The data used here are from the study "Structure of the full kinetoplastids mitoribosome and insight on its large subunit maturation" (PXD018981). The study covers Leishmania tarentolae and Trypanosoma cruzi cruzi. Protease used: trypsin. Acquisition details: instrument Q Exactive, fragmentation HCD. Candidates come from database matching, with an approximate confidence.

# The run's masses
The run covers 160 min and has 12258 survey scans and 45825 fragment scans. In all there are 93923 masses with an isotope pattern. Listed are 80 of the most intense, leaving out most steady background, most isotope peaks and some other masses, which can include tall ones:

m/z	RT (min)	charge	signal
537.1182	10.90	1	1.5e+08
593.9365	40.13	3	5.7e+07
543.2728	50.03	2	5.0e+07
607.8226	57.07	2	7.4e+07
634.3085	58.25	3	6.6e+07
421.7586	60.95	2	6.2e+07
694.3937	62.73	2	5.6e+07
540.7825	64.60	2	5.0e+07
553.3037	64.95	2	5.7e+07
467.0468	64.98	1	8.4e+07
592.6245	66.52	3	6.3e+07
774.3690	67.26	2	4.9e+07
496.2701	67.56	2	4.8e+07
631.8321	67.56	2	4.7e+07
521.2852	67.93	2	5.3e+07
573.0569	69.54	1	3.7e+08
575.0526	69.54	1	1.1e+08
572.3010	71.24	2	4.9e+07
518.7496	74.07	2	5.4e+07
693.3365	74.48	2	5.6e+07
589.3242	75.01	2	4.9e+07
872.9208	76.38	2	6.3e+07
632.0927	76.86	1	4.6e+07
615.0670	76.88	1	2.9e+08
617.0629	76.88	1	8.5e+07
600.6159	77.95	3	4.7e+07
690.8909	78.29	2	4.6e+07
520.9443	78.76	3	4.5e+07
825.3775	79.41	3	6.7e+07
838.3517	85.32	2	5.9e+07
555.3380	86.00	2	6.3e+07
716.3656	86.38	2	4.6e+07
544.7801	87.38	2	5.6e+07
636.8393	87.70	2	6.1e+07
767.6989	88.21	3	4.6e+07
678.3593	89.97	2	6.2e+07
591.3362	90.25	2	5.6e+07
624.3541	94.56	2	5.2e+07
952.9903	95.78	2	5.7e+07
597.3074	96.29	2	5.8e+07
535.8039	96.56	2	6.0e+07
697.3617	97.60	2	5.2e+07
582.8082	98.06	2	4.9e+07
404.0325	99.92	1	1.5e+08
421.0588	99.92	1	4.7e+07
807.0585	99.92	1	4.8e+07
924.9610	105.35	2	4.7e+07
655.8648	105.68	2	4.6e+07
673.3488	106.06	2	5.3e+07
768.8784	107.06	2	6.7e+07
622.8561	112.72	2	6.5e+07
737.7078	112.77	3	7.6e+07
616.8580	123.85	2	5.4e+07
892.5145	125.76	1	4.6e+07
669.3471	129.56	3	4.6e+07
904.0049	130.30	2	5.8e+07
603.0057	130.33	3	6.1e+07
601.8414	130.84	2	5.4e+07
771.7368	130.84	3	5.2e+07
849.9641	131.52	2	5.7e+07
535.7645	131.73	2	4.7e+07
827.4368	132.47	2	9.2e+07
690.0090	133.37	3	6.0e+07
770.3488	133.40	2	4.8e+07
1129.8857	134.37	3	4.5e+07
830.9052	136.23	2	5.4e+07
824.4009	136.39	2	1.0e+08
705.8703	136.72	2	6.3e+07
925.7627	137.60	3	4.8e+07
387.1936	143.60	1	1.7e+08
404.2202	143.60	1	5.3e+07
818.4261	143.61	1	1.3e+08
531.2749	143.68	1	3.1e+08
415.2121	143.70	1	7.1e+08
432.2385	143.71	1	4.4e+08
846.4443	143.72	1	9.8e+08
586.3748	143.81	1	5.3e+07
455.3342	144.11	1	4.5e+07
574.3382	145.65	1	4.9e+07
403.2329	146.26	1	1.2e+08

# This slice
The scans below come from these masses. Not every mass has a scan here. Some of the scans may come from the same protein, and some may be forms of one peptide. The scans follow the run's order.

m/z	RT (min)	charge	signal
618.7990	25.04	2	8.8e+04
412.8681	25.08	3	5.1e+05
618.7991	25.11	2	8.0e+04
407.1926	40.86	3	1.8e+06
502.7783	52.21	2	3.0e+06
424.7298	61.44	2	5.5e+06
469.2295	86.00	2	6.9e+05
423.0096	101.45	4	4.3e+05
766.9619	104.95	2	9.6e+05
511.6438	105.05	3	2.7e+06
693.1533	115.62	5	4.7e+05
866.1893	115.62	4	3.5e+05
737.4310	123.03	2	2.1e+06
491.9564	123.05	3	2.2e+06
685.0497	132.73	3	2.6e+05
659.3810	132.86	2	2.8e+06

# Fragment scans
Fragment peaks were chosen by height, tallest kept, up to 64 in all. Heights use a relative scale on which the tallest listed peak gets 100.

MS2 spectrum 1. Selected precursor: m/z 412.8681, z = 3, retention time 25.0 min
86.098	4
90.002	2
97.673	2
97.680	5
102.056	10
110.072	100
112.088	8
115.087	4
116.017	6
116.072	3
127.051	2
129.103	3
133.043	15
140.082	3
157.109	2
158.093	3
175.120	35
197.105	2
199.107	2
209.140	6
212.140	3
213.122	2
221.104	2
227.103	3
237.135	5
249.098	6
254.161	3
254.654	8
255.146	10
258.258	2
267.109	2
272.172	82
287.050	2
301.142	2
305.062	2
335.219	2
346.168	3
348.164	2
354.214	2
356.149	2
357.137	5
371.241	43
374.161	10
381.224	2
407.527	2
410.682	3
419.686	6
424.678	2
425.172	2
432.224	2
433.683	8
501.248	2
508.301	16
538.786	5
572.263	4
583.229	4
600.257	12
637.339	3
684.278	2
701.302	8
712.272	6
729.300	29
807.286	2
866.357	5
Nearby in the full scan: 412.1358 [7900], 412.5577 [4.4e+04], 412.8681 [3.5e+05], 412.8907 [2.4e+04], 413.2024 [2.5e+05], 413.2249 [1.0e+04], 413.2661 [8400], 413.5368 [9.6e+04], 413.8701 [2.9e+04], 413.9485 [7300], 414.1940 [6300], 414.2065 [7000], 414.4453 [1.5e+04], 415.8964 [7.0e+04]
Proposed peptides: {"C[+57.0215]GRPEEHVPR": "almost certain, 99%"}
Peak annotations:
- immonium E, 102.056
- immonium H, 110.072
- immonium R-NH3, 112.088
- a(1), 133.043
- y(1)-H2O, 157.109
- y(1)-NH3, 158.093
- y(1), 175.120
- internal HV-CO, 209.140
- b(4)-H2O++, 227.103
- internal HV, 237.135
- internal EH-H2O, 249.098
- y(2)-H2O, 254.161
- y(4)++, 254.654
- y(2)-NH3, 255.146
- internal EH, 267.109
- y(2), 272.172
- a(3), 346.168
- y(3)-NH3, 354.214
- b(3)-H2O, 356.149
- b(3)-NH3, 357.137
- y(3), 371.241
- b(3), 374.161
- b(7)-H2O++, 424.678
- b(7)-NH3++, 425.172
- y(7)++, 432.224
- b(7)++, 433.683
- y(4), 508.301
- y(9)++, 538.786
- a(5), 572.263
- b(5)-NH3, 583.229
- b(5), 600.257
- y(5), 637.339
- a(6), 701.302
- b(6)-NH3, 712.272
- b(6), 729.300
- b(7), 866.357

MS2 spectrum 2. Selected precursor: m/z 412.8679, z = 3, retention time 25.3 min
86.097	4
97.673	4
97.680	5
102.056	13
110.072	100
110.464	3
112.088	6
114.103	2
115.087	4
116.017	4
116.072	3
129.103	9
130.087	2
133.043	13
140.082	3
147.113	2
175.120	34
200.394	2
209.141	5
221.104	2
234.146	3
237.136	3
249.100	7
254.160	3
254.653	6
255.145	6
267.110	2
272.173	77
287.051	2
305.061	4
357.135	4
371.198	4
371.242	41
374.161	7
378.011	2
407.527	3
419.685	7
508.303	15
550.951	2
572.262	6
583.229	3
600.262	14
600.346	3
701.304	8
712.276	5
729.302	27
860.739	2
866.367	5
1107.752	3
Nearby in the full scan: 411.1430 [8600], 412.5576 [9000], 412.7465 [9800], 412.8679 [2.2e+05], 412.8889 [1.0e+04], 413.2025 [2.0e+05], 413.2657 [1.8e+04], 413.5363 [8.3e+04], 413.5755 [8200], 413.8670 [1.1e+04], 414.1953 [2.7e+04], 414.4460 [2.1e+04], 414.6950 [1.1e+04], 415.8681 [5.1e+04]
Same precursor as scan 1 and at about the same time. The peaks in common include scan 1's b(5), b(6), b(7), y(1), y(2), y(3), y(4) and y(4)++.
Proposed peptides: {"C[+57.0215]GRPEEHVPR": "almost certain, 99%"}
Peak annotations:
- immonium E, 102.056
- immonium H, 110.072
- immonium R-NH3, 112.088
- a(1), 133.043
- y(1), 175.120
- internal HV-CO, 209.141
- internal HV, 237.136
- internal EH-H2O, 249.100
- y(2)-H2O, 254.160
- y(4)++, 254.653
- y(2)-NH3, 255.145
- internal EH, 267.110
- y(2), 272.173
- b(3)-NH3, 357.135
- y(3), 371.242
- b(3), 374.161
- y(4), 508.303
- a(5), 572.262
- b(5)-NH3, 583.229
- b(5), 600.262
- a(6), 701.304
- b(6)-NH3, 712.276
- b(6), 729.302
- b(7), 866.367

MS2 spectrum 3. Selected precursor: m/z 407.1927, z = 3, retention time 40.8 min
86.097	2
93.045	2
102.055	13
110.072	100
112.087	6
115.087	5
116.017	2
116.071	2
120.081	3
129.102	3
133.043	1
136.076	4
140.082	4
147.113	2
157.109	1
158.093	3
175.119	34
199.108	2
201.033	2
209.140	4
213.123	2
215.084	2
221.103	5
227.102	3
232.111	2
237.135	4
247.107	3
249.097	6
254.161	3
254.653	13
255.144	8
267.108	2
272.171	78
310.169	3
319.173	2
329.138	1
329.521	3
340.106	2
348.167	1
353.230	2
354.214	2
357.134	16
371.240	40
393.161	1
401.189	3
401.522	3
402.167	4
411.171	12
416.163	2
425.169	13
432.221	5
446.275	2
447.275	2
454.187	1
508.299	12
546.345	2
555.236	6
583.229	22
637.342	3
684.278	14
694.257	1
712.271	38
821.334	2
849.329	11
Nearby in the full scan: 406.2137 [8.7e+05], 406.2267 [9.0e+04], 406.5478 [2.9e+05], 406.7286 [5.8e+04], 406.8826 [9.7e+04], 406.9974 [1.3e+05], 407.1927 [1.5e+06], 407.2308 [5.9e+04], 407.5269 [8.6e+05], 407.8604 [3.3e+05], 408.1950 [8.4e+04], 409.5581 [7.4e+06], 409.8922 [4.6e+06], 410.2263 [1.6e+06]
Compared with scan 2, the neutral mass is about 17.03 Da lighter. Shared peaks include that scan's y(1), y(2), y(3), y(4) and y(4)++. Moved by the same mass: that scan's b(3) to 357.134, b(5) to 583.229, b(6) to 712.271, b(7) to 849.329.
Proposed peptides: {"C[+39.9949]GRPEEHVPR": "more likely than not, 75%"}
Peak annotations:
- immonium E, 102.055
- immonium H, 110.072
- immonium R-NH3, 112.087
- a(1), 116.017
- y(1)-H2O, 157.109
- y(1)-NH3, 158.093
- y(1), 175.119
- internal PE-CO, 199.108
- b(2), 201.033
- internal HV-CO, 209.140
- internal PE, 227.102
- internal HV, 237.135
- internal EH-H2O, 249.097
- y(2)-H2O, 254.161
- y(4)++, 254.653
- y(2)-NH3, 255.144
- internal EH, 267.108
- y(2), 272.171
- y(5)-H2O++, 310.169
- y(5)++, 319.173
- a(3), 329.138
- b(3)-NH3, 340.106
- y(3)-H2O, 353.230
- y(3)-NH3, 354.214
- b(3), 357.134
- y(3), 371.240
- prec-H2O+++, 401.189
- prec-H2O+++ iso1, 401.522
- b(7)-H2O++, 416.163
- b(7)++, 425.169
- y(7)++, 432.221
- b(4), 454.187
- y(4), 508.299
- a(5), 555.236
- b(5), 583.229
- y(5), 637.342
- a(6), 684.278
- b(6)-H2O, 694.257
- b(6), 712.271
- a(7), 821.334
- b(7), 849.329

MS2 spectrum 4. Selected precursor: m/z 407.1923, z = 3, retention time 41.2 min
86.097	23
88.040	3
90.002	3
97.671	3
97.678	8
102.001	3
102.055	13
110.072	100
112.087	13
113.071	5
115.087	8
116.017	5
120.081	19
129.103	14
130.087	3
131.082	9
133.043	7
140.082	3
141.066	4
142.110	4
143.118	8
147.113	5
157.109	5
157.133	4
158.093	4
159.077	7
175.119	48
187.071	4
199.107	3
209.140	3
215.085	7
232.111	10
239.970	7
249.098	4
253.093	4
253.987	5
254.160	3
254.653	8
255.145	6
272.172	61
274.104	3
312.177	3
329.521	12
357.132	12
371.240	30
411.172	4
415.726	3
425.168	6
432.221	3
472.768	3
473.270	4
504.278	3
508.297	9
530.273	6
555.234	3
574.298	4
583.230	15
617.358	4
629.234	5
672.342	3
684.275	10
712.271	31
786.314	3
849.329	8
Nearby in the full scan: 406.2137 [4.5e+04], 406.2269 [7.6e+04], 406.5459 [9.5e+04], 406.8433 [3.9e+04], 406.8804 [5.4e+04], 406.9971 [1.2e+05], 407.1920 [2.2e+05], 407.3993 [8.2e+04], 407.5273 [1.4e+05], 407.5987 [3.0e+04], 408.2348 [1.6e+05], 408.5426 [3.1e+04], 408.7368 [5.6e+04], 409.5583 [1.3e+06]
Relative to scan 2, this peptide measures about 17.03 Da lighter. Shared peaks include scan 2's y(1), y(2), y(3), y(4) and y(4)++. Moved by the same mass: that scan's b(3) to 357.132, b(5) to 583.230, b(6) to 712.271, b(7) to 849.329.
Proposed peptides: {"C[+39.9949]GRPEEHVPR": "more likely than not, 65%"}
Peak annotations:
- immonium E, 102.055
- immonium H, 110.072
- immonium R-NH3, 112.087
- a(1), 116.017
- y(1)-H2O, 157.109
- y(1)-NH3, 158.093
- y(1), 175.119
- y(2)-H2O, 254.160
- y(4)++, 254.653
- y(2)-NH3, 255.145
- y(2), 272.172
- b(3), 357.132
- y(3), 371.240
- b(7)++, 425.168
- y(7)++, 432.221
- y(4), 508.297
- y(9)-NH3++, 530.273
- a(5), 555.234
- b(5), 583.230
- a(6), 684.275
- b(6), 712.271
- b(7), 849.329

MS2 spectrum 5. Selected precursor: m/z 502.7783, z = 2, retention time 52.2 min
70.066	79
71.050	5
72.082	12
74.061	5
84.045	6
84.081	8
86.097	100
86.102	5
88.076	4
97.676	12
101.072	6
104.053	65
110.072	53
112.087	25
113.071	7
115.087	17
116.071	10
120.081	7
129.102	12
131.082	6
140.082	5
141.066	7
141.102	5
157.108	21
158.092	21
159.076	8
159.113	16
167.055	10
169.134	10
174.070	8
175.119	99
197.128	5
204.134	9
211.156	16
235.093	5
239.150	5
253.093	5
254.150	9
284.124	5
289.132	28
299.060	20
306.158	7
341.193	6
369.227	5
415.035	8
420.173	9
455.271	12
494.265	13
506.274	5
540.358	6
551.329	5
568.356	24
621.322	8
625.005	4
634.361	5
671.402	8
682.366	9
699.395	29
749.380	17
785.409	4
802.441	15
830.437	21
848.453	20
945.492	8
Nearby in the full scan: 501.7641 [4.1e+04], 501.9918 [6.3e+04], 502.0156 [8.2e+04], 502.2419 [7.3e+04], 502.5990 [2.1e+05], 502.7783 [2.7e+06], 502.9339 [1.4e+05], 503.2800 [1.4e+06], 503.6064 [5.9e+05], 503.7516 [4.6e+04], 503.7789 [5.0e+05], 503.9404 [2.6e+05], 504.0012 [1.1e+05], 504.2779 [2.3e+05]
Proposed peptides: {"RVQALMMR": "almost certain, 99%"}
Peak annotations:
- immonium V, 72.082
- immonium Q-NH3, 84.045
- immonium L/I, 86.097
- immonium Q, 101.072
- immonium M, 104.053
- immonium R-NH3, 112.087
- y(1)-H2O, 157.108
- y(1)-NH3, 158.092
- y(1), 175.119
- b(2)-NH3, 239.150
- y(2)-NH3, 289.132
- y(2), 306.158
- b(6)-H2O++, 341.193
- y(3)-NH3, 420.173
- b(4), 455.271
- prec-NH3++, 494.265
- a(5), 540.358
- b(5)-NH3, 551.329
- b(5), 568.356
- y(5), 621.322
- a(6), 671.402
- b(6)-NH3, 682.366
- b(6), 699.395
- y(6), 749.380
- a(7), 802.441
- b(7), 830.437
- y(7), 848.453

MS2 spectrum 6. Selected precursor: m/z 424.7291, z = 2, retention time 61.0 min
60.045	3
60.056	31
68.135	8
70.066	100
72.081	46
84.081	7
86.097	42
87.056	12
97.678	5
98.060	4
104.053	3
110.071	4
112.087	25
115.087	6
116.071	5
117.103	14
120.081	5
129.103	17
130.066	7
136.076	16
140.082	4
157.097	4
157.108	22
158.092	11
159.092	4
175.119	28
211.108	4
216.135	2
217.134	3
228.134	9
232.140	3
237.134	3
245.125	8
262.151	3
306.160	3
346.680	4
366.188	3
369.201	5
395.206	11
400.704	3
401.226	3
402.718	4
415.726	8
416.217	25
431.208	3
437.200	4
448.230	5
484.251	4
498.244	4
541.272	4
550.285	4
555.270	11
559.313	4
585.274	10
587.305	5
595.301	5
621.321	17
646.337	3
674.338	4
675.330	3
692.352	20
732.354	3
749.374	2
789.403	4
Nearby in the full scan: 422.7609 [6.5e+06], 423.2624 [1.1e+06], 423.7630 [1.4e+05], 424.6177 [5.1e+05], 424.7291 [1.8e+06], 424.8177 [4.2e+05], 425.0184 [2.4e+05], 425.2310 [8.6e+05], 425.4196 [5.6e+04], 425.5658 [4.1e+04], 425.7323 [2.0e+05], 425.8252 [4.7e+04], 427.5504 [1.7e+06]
Relative to scan 5, this peptide measures about 156.10 Da lighter. Shared peaks include scan 5's y(1), y(2), y(5) and y(6). Shifted by that mass: scan 5's b(7) to 674.338 (b(6) here).
Proposed peptides: {"VQALMMR": "highly likely, 95%"}
Peak annotations:
- immonium V, 72.081
- immonium L/I, 86.097
- immonium M, 104.053
- immonium R-NH3, 112.087
- y(1)-H2O, 157.108
- y(1)-NH3, 158.092
- y(1), 175.119
- b(2)-NH3, 211.108
- b(2), 228.134
- y(2), 306.160
- prec-H2O++, 415.726
- prec-NH3++, 416.217
- y(3), 437.200
- y(4), 550.285
- y(5), 621.321
- a(6), 646.337
- b(6), 674.338
- y(6)-NH3, 732.354
- y(6), 749.374

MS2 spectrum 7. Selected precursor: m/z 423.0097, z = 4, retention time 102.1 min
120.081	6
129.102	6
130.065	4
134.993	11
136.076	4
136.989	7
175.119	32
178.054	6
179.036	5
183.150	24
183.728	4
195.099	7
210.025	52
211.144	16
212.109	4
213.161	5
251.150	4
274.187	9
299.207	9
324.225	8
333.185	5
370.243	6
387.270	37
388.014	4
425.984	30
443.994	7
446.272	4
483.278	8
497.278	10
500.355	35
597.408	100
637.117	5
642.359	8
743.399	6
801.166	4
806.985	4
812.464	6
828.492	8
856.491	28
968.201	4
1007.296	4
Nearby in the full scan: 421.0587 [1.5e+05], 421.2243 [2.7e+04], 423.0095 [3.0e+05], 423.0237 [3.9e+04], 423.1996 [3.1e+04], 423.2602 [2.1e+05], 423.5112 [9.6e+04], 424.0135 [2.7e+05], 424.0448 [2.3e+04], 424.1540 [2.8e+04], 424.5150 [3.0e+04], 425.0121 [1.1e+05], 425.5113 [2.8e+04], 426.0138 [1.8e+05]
Proposed peptides: {"RKLEDTLHVPLLVR": "almost certain, 99%"}
Peak annotations:
- y(1), 175.119
- internal PL-CO, 183.150
- internal PL, 211.144
- internal LV, 213.161
- internal LH, 251.150
- y(2), 274.187
- y(5)++, 299.207
- y(3)-NH3, 370.243
- y(3), 387.270
- b(8)++, 497.278
- y(4), 500.355
- y(5), 597.408
- b(5), 642.359
- b(6), 743.399
- a(7), 828.492
- b(7), 856.491

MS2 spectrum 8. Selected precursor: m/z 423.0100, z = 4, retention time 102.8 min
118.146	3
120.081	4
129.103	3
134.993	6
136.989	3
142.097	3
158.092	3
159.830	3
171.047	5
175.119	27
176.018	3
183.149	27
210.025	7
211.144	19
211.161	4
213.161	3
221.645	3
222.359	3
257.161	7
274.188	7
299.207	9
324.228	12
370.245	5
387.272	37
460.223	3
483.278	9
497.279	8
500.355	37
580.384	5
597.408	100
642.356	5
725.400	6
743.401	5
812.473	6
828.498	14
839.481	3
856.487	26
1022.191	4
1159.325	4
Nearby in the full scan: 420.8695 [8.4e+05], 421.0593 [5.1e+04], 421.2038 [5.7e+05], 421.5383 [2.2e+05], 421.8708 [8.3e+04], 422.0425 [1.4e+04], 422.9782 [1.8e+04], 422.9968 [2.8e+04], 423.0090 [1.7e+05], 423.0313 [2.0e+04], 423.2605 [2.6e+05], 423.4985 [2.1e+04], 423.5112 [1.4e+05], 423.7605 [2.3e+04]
The same precursor as scan 7. Recurring here: that scan's b(7), b(8)++, y(1), y(2), y(3), y(4), y(5) and y(5)++.
Proposed peptides: {"RKLEDTLHVPLLVR": "almost certain, 99%"}
Peak annotations:
- y(1)-NH3, 158.092
- y(1), 175.119
- internal PL-CO, 183.149
- internal PL, 211.144
- internal LV, 213.161
- y(2)-NH3, 257.161
- y(2), 274.188
- y(5)++, 299.207
- internal PLL, 324.228
- y(3)-NH3, 370.245
- y(3), 387.272
- b(8)++, 497.279
- y(4), 500.355
- y(5)-NH3, 580.384
- y(5), 597.408
- b(5), 642.356
- b(6)-H2O, 725.400
- b(6), 743.401
- a(7), 828.498
- b(7), 856.487

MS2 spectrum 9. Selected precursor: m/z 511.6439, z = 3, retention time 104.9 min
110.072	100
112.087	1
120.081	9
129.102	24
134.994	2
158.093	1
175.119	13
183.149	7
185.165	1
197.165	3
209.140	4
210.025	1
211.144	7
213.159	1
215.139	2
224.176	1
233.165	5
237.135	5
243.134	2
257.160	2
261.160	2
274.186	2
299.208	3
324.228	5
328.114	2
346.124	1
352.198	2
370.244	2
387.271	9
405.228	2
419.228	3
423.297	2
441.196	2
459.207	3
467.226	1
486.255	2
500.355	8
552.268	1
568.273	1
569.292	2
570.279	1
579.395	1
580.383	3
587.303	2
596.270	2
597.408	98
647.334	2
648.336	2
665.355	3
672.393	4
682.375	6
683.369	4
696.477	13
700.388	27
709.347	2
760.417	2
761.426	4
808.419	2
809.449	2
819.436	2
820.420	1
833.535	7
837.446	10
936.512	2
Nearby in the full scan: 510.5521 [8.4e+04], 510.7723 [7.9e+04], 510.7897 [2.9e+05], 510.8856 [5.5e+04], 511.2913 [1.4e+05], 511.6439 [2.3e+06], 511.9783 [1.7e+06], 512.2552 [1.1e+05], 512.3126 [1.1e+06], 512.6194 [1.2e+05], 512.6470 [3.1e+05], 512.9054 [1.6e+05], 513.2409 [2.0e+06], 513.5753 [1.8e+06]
Compared with scan 7, the neutral mass is about 156.10 Da lighter. The peaks in common include scan 7's y(1), y(2), y(3), y(4), y(5) and y(5)++. Moved by the same mass, divided by the ion's charge: scan 7's b(5) to 486.255 (b(4) here), b(6) to 587.303 (b(5) here), b(7) to 700.388 (b(6) here), b(8)++ to 419.228 (b(7)++ here).
Proposed peptides: {"KLEDTLHVPLLVR": "almost certain, 99%"}
Peak annotations:
- immonium H, 110.072
- immonium R-NH3, 112.087
- y(1)-NH3, 158.093
- y(1), 175.119
- internal PL-CO, 183.149
- internal LV-CO, 185.165
- internal HV-CO, 209.140
- internal PL, 211.144
- internal LV, 213.159
- internal TL, 215.139
- b(2)-H2O, 224.176
- internal HV, 237.135
- internal LE, 243.134
- y(2)-NH3, 257.160
- y(2), 274.186
- y(5)++, 299.208
- internal PLL, 324.228
- internal EDT-H2O, 328.114
- internal EDT, 346.124
- internal TLH, 352.198
- y(3)-NH3, 370.244
- y(3), 387.271
- b(7)++, 419.228
- internal VPLL, 423.297
- internal LEDT, 459.207
- internal DTLH, 467.226
- b(4), 486.255
- y(4), 500.355
- b(5)-H2O, 569.292
- b(5)-NH3, 570.279
- y(5)-NH3, 580.383
- b(5), 587.303
- y(5), 597.408
- a(6), 672.393
- b(6)-H2O, 682.375
- y(6), 696.477
- b(6), 700.388
- a(7), 809.449
- b(7)-H2O, 819.436
- b(7)-NH3, 820.420
- y(7), 833.535
- b(7), 837.446
- b(8), 936.512

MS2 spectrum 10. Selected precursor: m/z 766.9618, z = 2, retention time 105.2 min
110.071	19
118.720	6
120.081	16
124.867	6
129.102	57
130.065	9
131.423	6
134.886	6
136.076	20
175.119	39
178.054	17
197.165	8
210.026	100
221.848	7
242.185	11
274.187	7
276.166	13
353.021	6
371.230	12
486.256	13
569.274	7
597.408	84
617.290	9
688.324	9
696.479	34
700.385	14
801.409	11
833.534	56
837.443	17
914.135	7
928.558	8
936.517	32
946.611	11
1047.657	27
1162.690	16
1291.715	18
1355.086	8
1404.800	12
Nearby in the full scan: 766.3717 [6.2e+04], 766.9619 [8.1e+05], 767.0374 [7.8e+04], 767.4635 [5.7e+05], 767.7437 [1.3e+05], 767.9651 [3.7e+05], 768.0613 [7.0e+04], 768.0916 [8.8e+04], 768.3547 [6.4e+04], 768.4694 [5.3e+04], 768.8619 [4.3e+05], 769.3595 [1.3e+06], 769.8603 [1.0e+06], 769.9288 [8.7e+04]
Same neutral mass as scan 9, at another charge and at about the same time. Recurring here: scan 9's b(6), b(7), b(8), y(1), y(2), y(5), y(6) and y(7).
Proposed peptides: {"KLEDTLHVPLLVR": "almost certain, 99%"}
Peak annotations:
- immonium H, 110.071
- y(1), 175.119
- b(2), 242.185
- y(2), 274.187
- b(3), 371.230
- b(4), 486.256
- y(5), 597.408
- y(6), 696.479
- b(6), 700.385
- y(7), 833.534
- b(7), 837.443
- b(8), 936.517
- y(8), 946.611
- y(9), 1047.657
- y(10), 1162.690
- y(11), 1291.715
- y(12), 1404.800

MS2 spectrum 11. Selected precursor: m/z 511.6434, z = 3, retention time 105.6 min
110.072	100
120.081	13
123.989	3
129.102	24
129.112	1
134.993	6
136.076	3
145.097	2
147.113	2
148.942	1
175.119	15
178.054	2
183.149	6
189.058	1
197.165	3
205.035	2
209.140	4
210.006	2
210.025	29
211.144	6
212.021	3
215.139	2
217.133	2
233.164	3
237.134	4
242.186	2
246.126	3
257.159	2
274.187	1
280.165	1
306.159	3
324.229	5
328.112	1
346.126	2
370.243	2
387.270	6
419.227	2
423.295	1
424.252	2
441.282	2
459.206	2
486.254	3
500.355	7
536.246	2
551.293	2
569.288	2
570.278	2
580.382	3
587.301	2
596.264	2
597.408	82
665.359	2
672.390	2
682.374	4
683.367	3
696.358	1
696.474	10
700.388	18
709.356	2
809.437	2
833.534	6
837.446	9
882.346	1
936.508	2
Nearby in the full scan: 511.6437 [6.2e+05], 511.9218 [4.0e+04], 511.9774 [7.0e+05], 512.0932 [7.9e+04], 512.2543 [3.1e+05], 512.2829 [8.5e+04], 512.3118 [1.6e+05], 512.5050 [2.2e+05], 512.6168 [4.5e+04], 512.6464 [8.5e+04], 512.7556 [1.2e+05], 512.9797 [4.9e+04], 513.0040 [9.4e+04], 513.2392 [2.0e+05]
The same neutral mass as scan 10, in a different charge state and at about the same time. The peaks in common include that scan's b(6), b(7), b(8), y(1), y(2), y(5), y(6) and y(7).
Proposed peptides: {"KLEDTLHVPLLVR": "almost certain, 99%"}
Peak annotations:
- immonium H, 110.072
- immonium R, 129.112
- y(1), 175.119
- internal PL-CO, 183.149
- internal HV-CO, 209.140
- internal PL, 211.144
- internal TL, 215.139
- internal HV, 237.134
- b(2), 242.186
- y(2)-NH3, 257.159
- y(2), 274.187
- internal PLL, 324.229
- internal EDT-H2O, 328.112
- internal EDT, 346.126
- y(3)-NH3, 370.243
- y(3), 387.270
- b(7)++, 419.227
- internal VPLL, 423.295
- internal LEDT, 459.206
- b(4), 486.254
- y(4), 500.355
- b(5)-H2O, 569.288
- b(5)-NH3, 570.278
- y(5)-NH3, 580.382
- b(5), 587.301
- y(5), 597.408
- a(6), 672.390
- b(6)-H2O, 682.374
- b(6)-NH3, 683.367
- y(6), 696.474
- b(6), 700.388
- y(7), 833.534
- b(7), 837.446
- b(8), 936.508

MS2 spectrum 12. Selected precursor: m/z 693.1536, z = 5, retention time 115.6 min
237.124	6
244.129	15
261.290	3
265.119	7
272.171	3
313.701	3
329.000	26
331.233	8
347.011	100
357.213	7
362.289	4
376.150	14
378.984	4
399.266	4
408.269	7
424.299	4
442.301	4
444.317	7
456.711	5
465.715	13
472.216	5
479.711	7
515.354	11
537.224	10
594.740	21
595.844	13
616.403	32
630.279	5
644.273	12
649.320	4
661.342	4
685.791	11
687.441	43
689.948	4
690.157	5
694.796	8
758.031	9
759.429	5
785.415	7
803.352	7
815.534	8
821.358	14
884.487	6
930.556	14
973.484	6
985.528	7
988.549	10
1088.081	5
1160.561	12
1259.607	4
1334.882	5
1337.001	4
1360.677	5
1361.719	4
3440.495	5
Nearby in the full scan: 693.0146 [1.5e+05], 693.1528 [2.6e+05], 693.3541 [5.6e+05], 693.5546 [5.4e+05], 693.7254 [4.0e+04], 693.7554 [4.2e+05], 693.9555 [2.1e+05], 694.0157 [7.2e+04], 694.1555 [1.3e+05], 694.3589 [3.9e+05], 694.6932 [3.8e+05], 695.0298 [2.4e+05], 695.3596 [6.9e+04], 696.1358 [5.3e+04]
Proposed peptides: {"EGERWYHDDVTVSTIRPTEPYDKATALLAK": "almost certain, 99%"}
Peak annotations:
- internal DK, 244.129
- y(3), 331.233
- internal ATAL, 357.213
- internal PYD, 376.150
- y(8)-H2O++, 399.266
- y(8)++, 408.269
- y(4), 444.317
- b(4), 472.216
- b(7)++, 479.711
- y(5), 515.354
- b(8)++, 537.224
- b(9)++, 594.740
- y(11)++, 595.844
- y(6), 616.403
- b(10)++, 644.273
- b(11)-H2O++, 685.791
- y(7), 687.441
- b(11)++, 694.796
- b(19)+++, 758.031
- b(6)-H2O, 803.352
- y(8), 815.534
- b(6), 821.358
- y(9), 930.556

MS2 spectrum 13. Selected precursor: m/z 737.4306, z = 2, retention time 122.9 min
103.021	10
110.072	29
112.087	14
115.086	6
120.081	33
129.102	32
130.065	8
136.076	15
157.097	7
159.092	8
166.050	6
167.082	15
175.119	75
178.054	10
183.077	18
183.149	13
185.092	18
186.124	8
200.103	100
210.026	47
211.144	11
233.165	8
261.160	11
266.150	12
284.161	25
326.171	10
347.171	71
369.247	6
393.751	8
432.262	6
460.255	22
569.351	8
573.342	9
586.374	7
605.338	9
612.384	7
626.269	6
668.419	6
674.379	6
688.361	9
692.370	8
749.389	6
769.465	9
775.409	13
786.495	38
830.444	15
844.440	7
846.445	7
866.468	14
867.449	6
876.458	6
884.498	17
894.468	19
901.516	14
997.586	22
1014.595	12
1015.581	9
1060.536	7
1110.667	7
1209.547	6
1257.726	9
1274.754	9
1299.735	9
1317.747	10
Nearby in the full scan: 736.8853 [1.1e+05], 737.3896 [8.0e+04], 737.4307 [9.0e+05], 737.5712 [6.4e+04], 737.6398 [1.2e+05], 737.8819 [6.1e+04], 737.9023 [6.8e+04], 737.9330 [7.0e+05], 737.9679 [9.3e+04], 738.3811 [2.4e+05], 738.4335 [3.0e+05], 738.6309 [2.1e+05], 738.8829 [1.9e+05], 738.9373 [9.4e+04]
Proposed peptides: {"AQFLLDTVAALRR": "almost certain, 99%"}
Peak annotations:
- immonium R-NH3, 112.087
- immonium F, 120.081
- y(1), 175.119
- b(2)-NH3, 183.077
- b(2), 200.103
- internal FL-CO, 233.165
- internal FL, 261.160
- b(3), 347.171
- y(7)++, 393.751
- a(4), 432.262
- b(4), 460.255
- y(5)-NH3, 569.351
- b(5), 573.342
- y(5), 586.374
- y(6)-NH3, 668.419
- b(6), 688.361
- y(7)-NH3, 769.465
- y(7), 786.495
- y(8)-NH3, 884.498
- y(8), 901.516
- y(9)-NH3, 997.586
- y(9), 1014.595
- y(10)-NH3, 1110.667
- y(11)-NH3, 1257.726
- y(11), 1274.754
- b(12), 1299.735

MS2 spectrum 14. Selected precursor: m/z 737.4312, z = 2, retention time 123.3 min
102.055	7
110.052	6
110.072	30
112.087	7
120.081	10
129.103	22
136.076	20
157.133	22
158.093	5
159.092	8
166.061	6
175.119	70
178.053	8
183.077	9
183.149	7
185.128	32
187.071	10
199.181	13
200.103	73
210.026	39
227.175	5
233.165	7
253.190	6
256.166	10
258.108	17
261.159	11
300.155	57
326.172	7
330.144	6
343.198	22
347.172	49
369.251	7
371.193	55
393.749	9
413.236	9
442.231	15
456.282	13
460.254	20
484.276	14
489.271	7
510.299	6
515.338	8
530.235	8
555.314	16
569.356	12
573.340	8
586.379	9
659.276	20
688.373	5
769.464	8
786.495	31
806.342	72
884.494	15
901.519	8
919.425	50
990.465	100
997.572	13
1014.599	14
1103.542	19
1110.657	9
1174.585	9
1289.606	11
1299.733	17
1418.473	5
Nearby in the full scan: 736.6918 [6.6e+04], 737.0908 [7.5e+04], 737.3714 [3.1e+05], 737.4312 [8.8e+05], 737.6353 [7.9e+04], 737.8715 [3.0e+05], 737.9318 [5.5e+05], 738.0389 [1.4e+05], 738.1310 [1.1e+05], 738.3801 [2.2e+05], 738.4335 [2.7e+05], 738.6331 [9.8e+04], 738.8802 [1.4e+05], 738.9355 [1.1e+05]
The same precursor as scan 13 and at about the same time. Shared peaks include that scan's b(6), b(12), y(1), y(5), y(7), y(7)++, y(8) and y(9).
Proposed peptides: {"AQFLLDTVAALRR": "almost certain, 99%"}
Peak annotations:
- immonium R-NH3, 112.087
- immonium F, 120.081
- y(1)-NH3, 158.093
- y(1), 175.119
- b(2)-NH3, 183.077
- b(2), 200.103
- internal AAL, 256.166
- b(3)-NH3, 330.144
- internal TVAA, 343.198
- b(3), 347.172
- y(7)++, 393.749
- b(4), 460.254
- internal FLLD, 489.271
- y(4), 515.338
- y(5)-NH3, 569.356
- b(5), 573.340
- y(5), 586.379
- b(6), 688.373
- y(7)-NH3, 769.464
- y(7), 786.495
- y(8)-NH3, 884.494
- y(8), 901.519
- y(9)-NH3, 997.572
- y(9), 1014.599
- y(10)-NH3, 1110.657
- b(12), 1299.733

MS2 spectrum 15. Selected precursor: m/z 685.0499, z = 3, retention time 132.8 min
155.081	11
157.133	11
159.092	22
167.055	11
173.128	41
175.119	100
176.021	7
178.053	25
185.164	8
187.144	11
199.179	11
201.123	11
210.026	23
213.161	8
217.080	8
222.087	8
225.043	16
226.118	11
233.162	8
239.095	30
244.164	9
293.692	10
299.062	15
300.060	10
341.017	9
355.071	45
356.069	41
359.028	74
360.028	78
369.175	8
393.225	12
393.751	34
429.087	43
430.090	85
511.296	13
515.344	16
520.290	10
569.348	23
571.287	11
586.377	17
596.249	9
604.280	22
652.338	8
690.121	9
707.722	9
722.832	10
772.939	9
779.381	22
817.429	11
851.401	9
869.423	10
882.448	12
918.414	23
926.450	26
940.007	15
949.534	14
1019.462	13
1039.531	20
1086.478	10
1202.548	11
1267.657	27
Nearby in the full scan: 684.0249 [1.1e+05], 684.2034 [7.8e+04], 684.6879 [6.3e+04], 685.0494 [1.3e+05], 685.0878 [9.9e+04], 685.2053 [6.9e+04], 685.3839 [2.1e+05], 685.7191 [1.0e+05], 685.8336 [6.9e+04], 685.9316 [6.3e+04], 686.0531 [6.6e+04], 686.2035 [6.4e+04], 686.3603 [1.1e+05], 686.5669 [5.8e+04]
Relative to scan 14, the neutral mass is about 579.28 Da heavier. The peaks in common include that scan's y(1), y(4), y(5) and y(7)++. Moved by the same mass: scan 14's b(2) to 779.381 (b(7) here), b(3) to 926.450 (b(8) here), b(4) to 1039.531 (b(9) here), b(6) to 1267.657 (b(11) here).
Proposed peptides: {"[-17.0265]-QSPQRAQFLLDTVAALRR": "highly likely, 90%"}
Peak annotations:
- y(1), 175.119
- y(5)++, 293.692
- y(7)++, 393.751
- y(4), 515.344
- y(5)-NH3, 569.348
- y(5), 586.377
- b(7), 779.381
- b(8), 926.450
- b(17)++, 940.007
- b(9), 1039.531
- b(11), 1267.657

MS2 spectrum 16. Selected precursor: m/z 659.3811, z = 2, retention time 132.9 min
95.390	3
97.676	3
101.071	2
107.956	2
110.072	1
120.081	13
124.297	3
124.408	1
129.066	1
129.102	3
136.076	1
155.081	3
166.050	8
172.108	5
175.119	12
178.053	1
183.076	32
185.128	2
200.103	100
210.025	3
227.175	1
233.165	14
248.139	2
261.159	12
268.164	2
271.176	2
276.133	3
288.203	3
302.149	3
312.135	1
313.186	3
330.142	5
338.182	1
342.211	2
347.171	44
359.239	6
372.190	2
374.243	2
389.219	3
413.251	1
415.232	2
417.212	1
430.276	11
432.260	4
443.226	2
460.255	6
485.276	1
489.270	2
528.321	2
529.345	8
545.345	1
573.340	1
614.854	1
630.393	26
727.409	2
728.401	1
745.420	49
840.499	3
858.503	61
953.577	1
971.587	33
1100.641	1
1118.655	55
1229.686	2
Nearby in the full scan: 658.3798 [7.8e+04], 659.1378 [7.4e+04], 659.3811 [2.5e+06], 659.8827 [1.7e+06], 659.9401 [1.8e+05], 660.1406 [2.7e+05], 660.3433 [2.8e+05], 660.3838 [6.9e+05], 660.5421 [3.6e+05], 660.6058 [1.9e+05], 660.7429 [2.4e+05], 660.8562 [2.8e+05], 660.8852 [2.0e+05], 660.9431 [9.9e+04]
Against scan 13, the neutral mass is about 156.10 Da lighter. Recurring here: scan 13's b(2), b(3), b(4), b(5) and y(1). Shifted by that mass: scan 13's y(5) to 430.276 (y(4) here), y(7) to 630.393 (y(6) here), y(8) to 745.420 (y(7) here), y(9) to 858.503 (y(8) here), y(11) to 1118.655 (y(10) here).
Proposed peptides: {"AQFLLDTVAALR": "almost certain, 99%"}
Peak annotations:
- immonium Q, 101.071
- immonium F, 120.081
- a(2), 172.108
- y(1), 175.119
- b(2)-NH3, 183.076
- internal AL, 185.128
- b(2), 200.103
- internal LL, 227.175
- internal FL-CO, 233.165
- internal QF-CO, 248.139
- internal FL, 261.159
- y(2)-NH3, 271.176
- internal QF, 276.133
- y(2), 288.203
- b(3)-NH3, 330.142
- y(3)-NH3, 342.211
- b(3), 347.171
- y(3), 359.239
- internal FLL, 374.243
- internal QFL, 389.219
- y(4)-NH3, 413.251
- y(4), 430.276
- a(4), 432.260
- b(4)-NH3, 443.226
- b(4), 460.255
- internal FLLD, 489.270
- y(5), 529.345
- a(5), 545.345
- b(5), 573.340
- y(11)-H2O++, 614.854
- y(6), 630.393
- y(7)-H2O, 727.409
- y(7), 745.420
- y(8)-H2O, 840.499
- y(8), 858.503
- y(9)-H2O, 953.577
- y(9), 971.587
- y(10)-H2O, 1100.641
- y(10), 1118.655
- y(11)-NH3, 1229.686

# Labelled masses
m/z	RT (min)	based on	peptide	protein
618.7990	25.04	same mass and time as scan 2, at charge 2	C[+57.0215]GRPEEHVPR	DNA photolyase, putative (A0A640K9A1)
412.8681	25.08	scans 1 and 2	C[+57.0215]GRPEEHVPR	DNA photolyase, putative (A0A640K9A1)
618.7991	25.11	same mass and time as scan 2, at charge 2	C[+57.0215]GRPEEHVPR	DNA photolyase, putative (A0A640K9A1)
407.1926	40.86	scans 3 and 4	C[+39.9949]GRPEEHVPR (uncertain)	DNA photolyase, putative (A0A640K9A1), if the peptide is right
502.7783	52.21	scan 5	RVQALMMR	DNA photolyase, putative (A0A640K9A1)
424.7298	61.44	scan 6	VQALMMR	DNA photolyase, putative (A0A640K9A1)
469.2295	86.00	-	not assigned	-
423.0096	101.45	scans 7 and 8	RKLEDTLHVPLLVR	DNA photolyase, putative (A0A640K9A1)
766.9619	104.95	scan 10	KLEDTLHVPLLVR	DNA photolyase, putative (A0A640K9A1)
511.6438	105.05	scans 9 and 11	KLEDTLHVPLLVR	DNA photolyase, putative (A0A640K9A1)
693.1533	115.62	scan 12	EGERWYHDDVTVSTIRPTEPYDKATALLAK	DNA photolyase, putative (A0A640K9A1)
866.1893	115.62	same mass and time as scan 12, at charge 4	EGERWYHDDVTVSTIRPTEPYDKATALLAK	DNA photolyase, putative (A0A640K9A1)
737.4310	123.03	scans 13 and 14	AQFLLDTVAALRR	DNA photolyase, putative (A0A640K9A1)
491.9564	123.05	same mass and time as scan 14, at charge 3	AQFLLDTVAALRR	DNA photolyase, putative (A0A640K9A1)
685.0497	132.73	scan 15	[-17.0265]-QSPQRAQFLLDTVAALRR	DNA photolyase, putative (A0A640K9A1)
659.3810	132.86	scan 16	AQFLLDTVAALR	DNA photolyase, putative (A0A640K9A1)

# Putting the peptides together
- Scans 1, 2, 5, 6, 7, 8, 9, 10, 11, 12, 13, 14, 15 and 16: 9 peptides of DNA photolyase, putative (LtaPh_0903600, A0A640K9A1). These scans cover residues 435-475, 497-504 and 609-638 of its 1078 residues. Scans 3 and 4 may belong here too.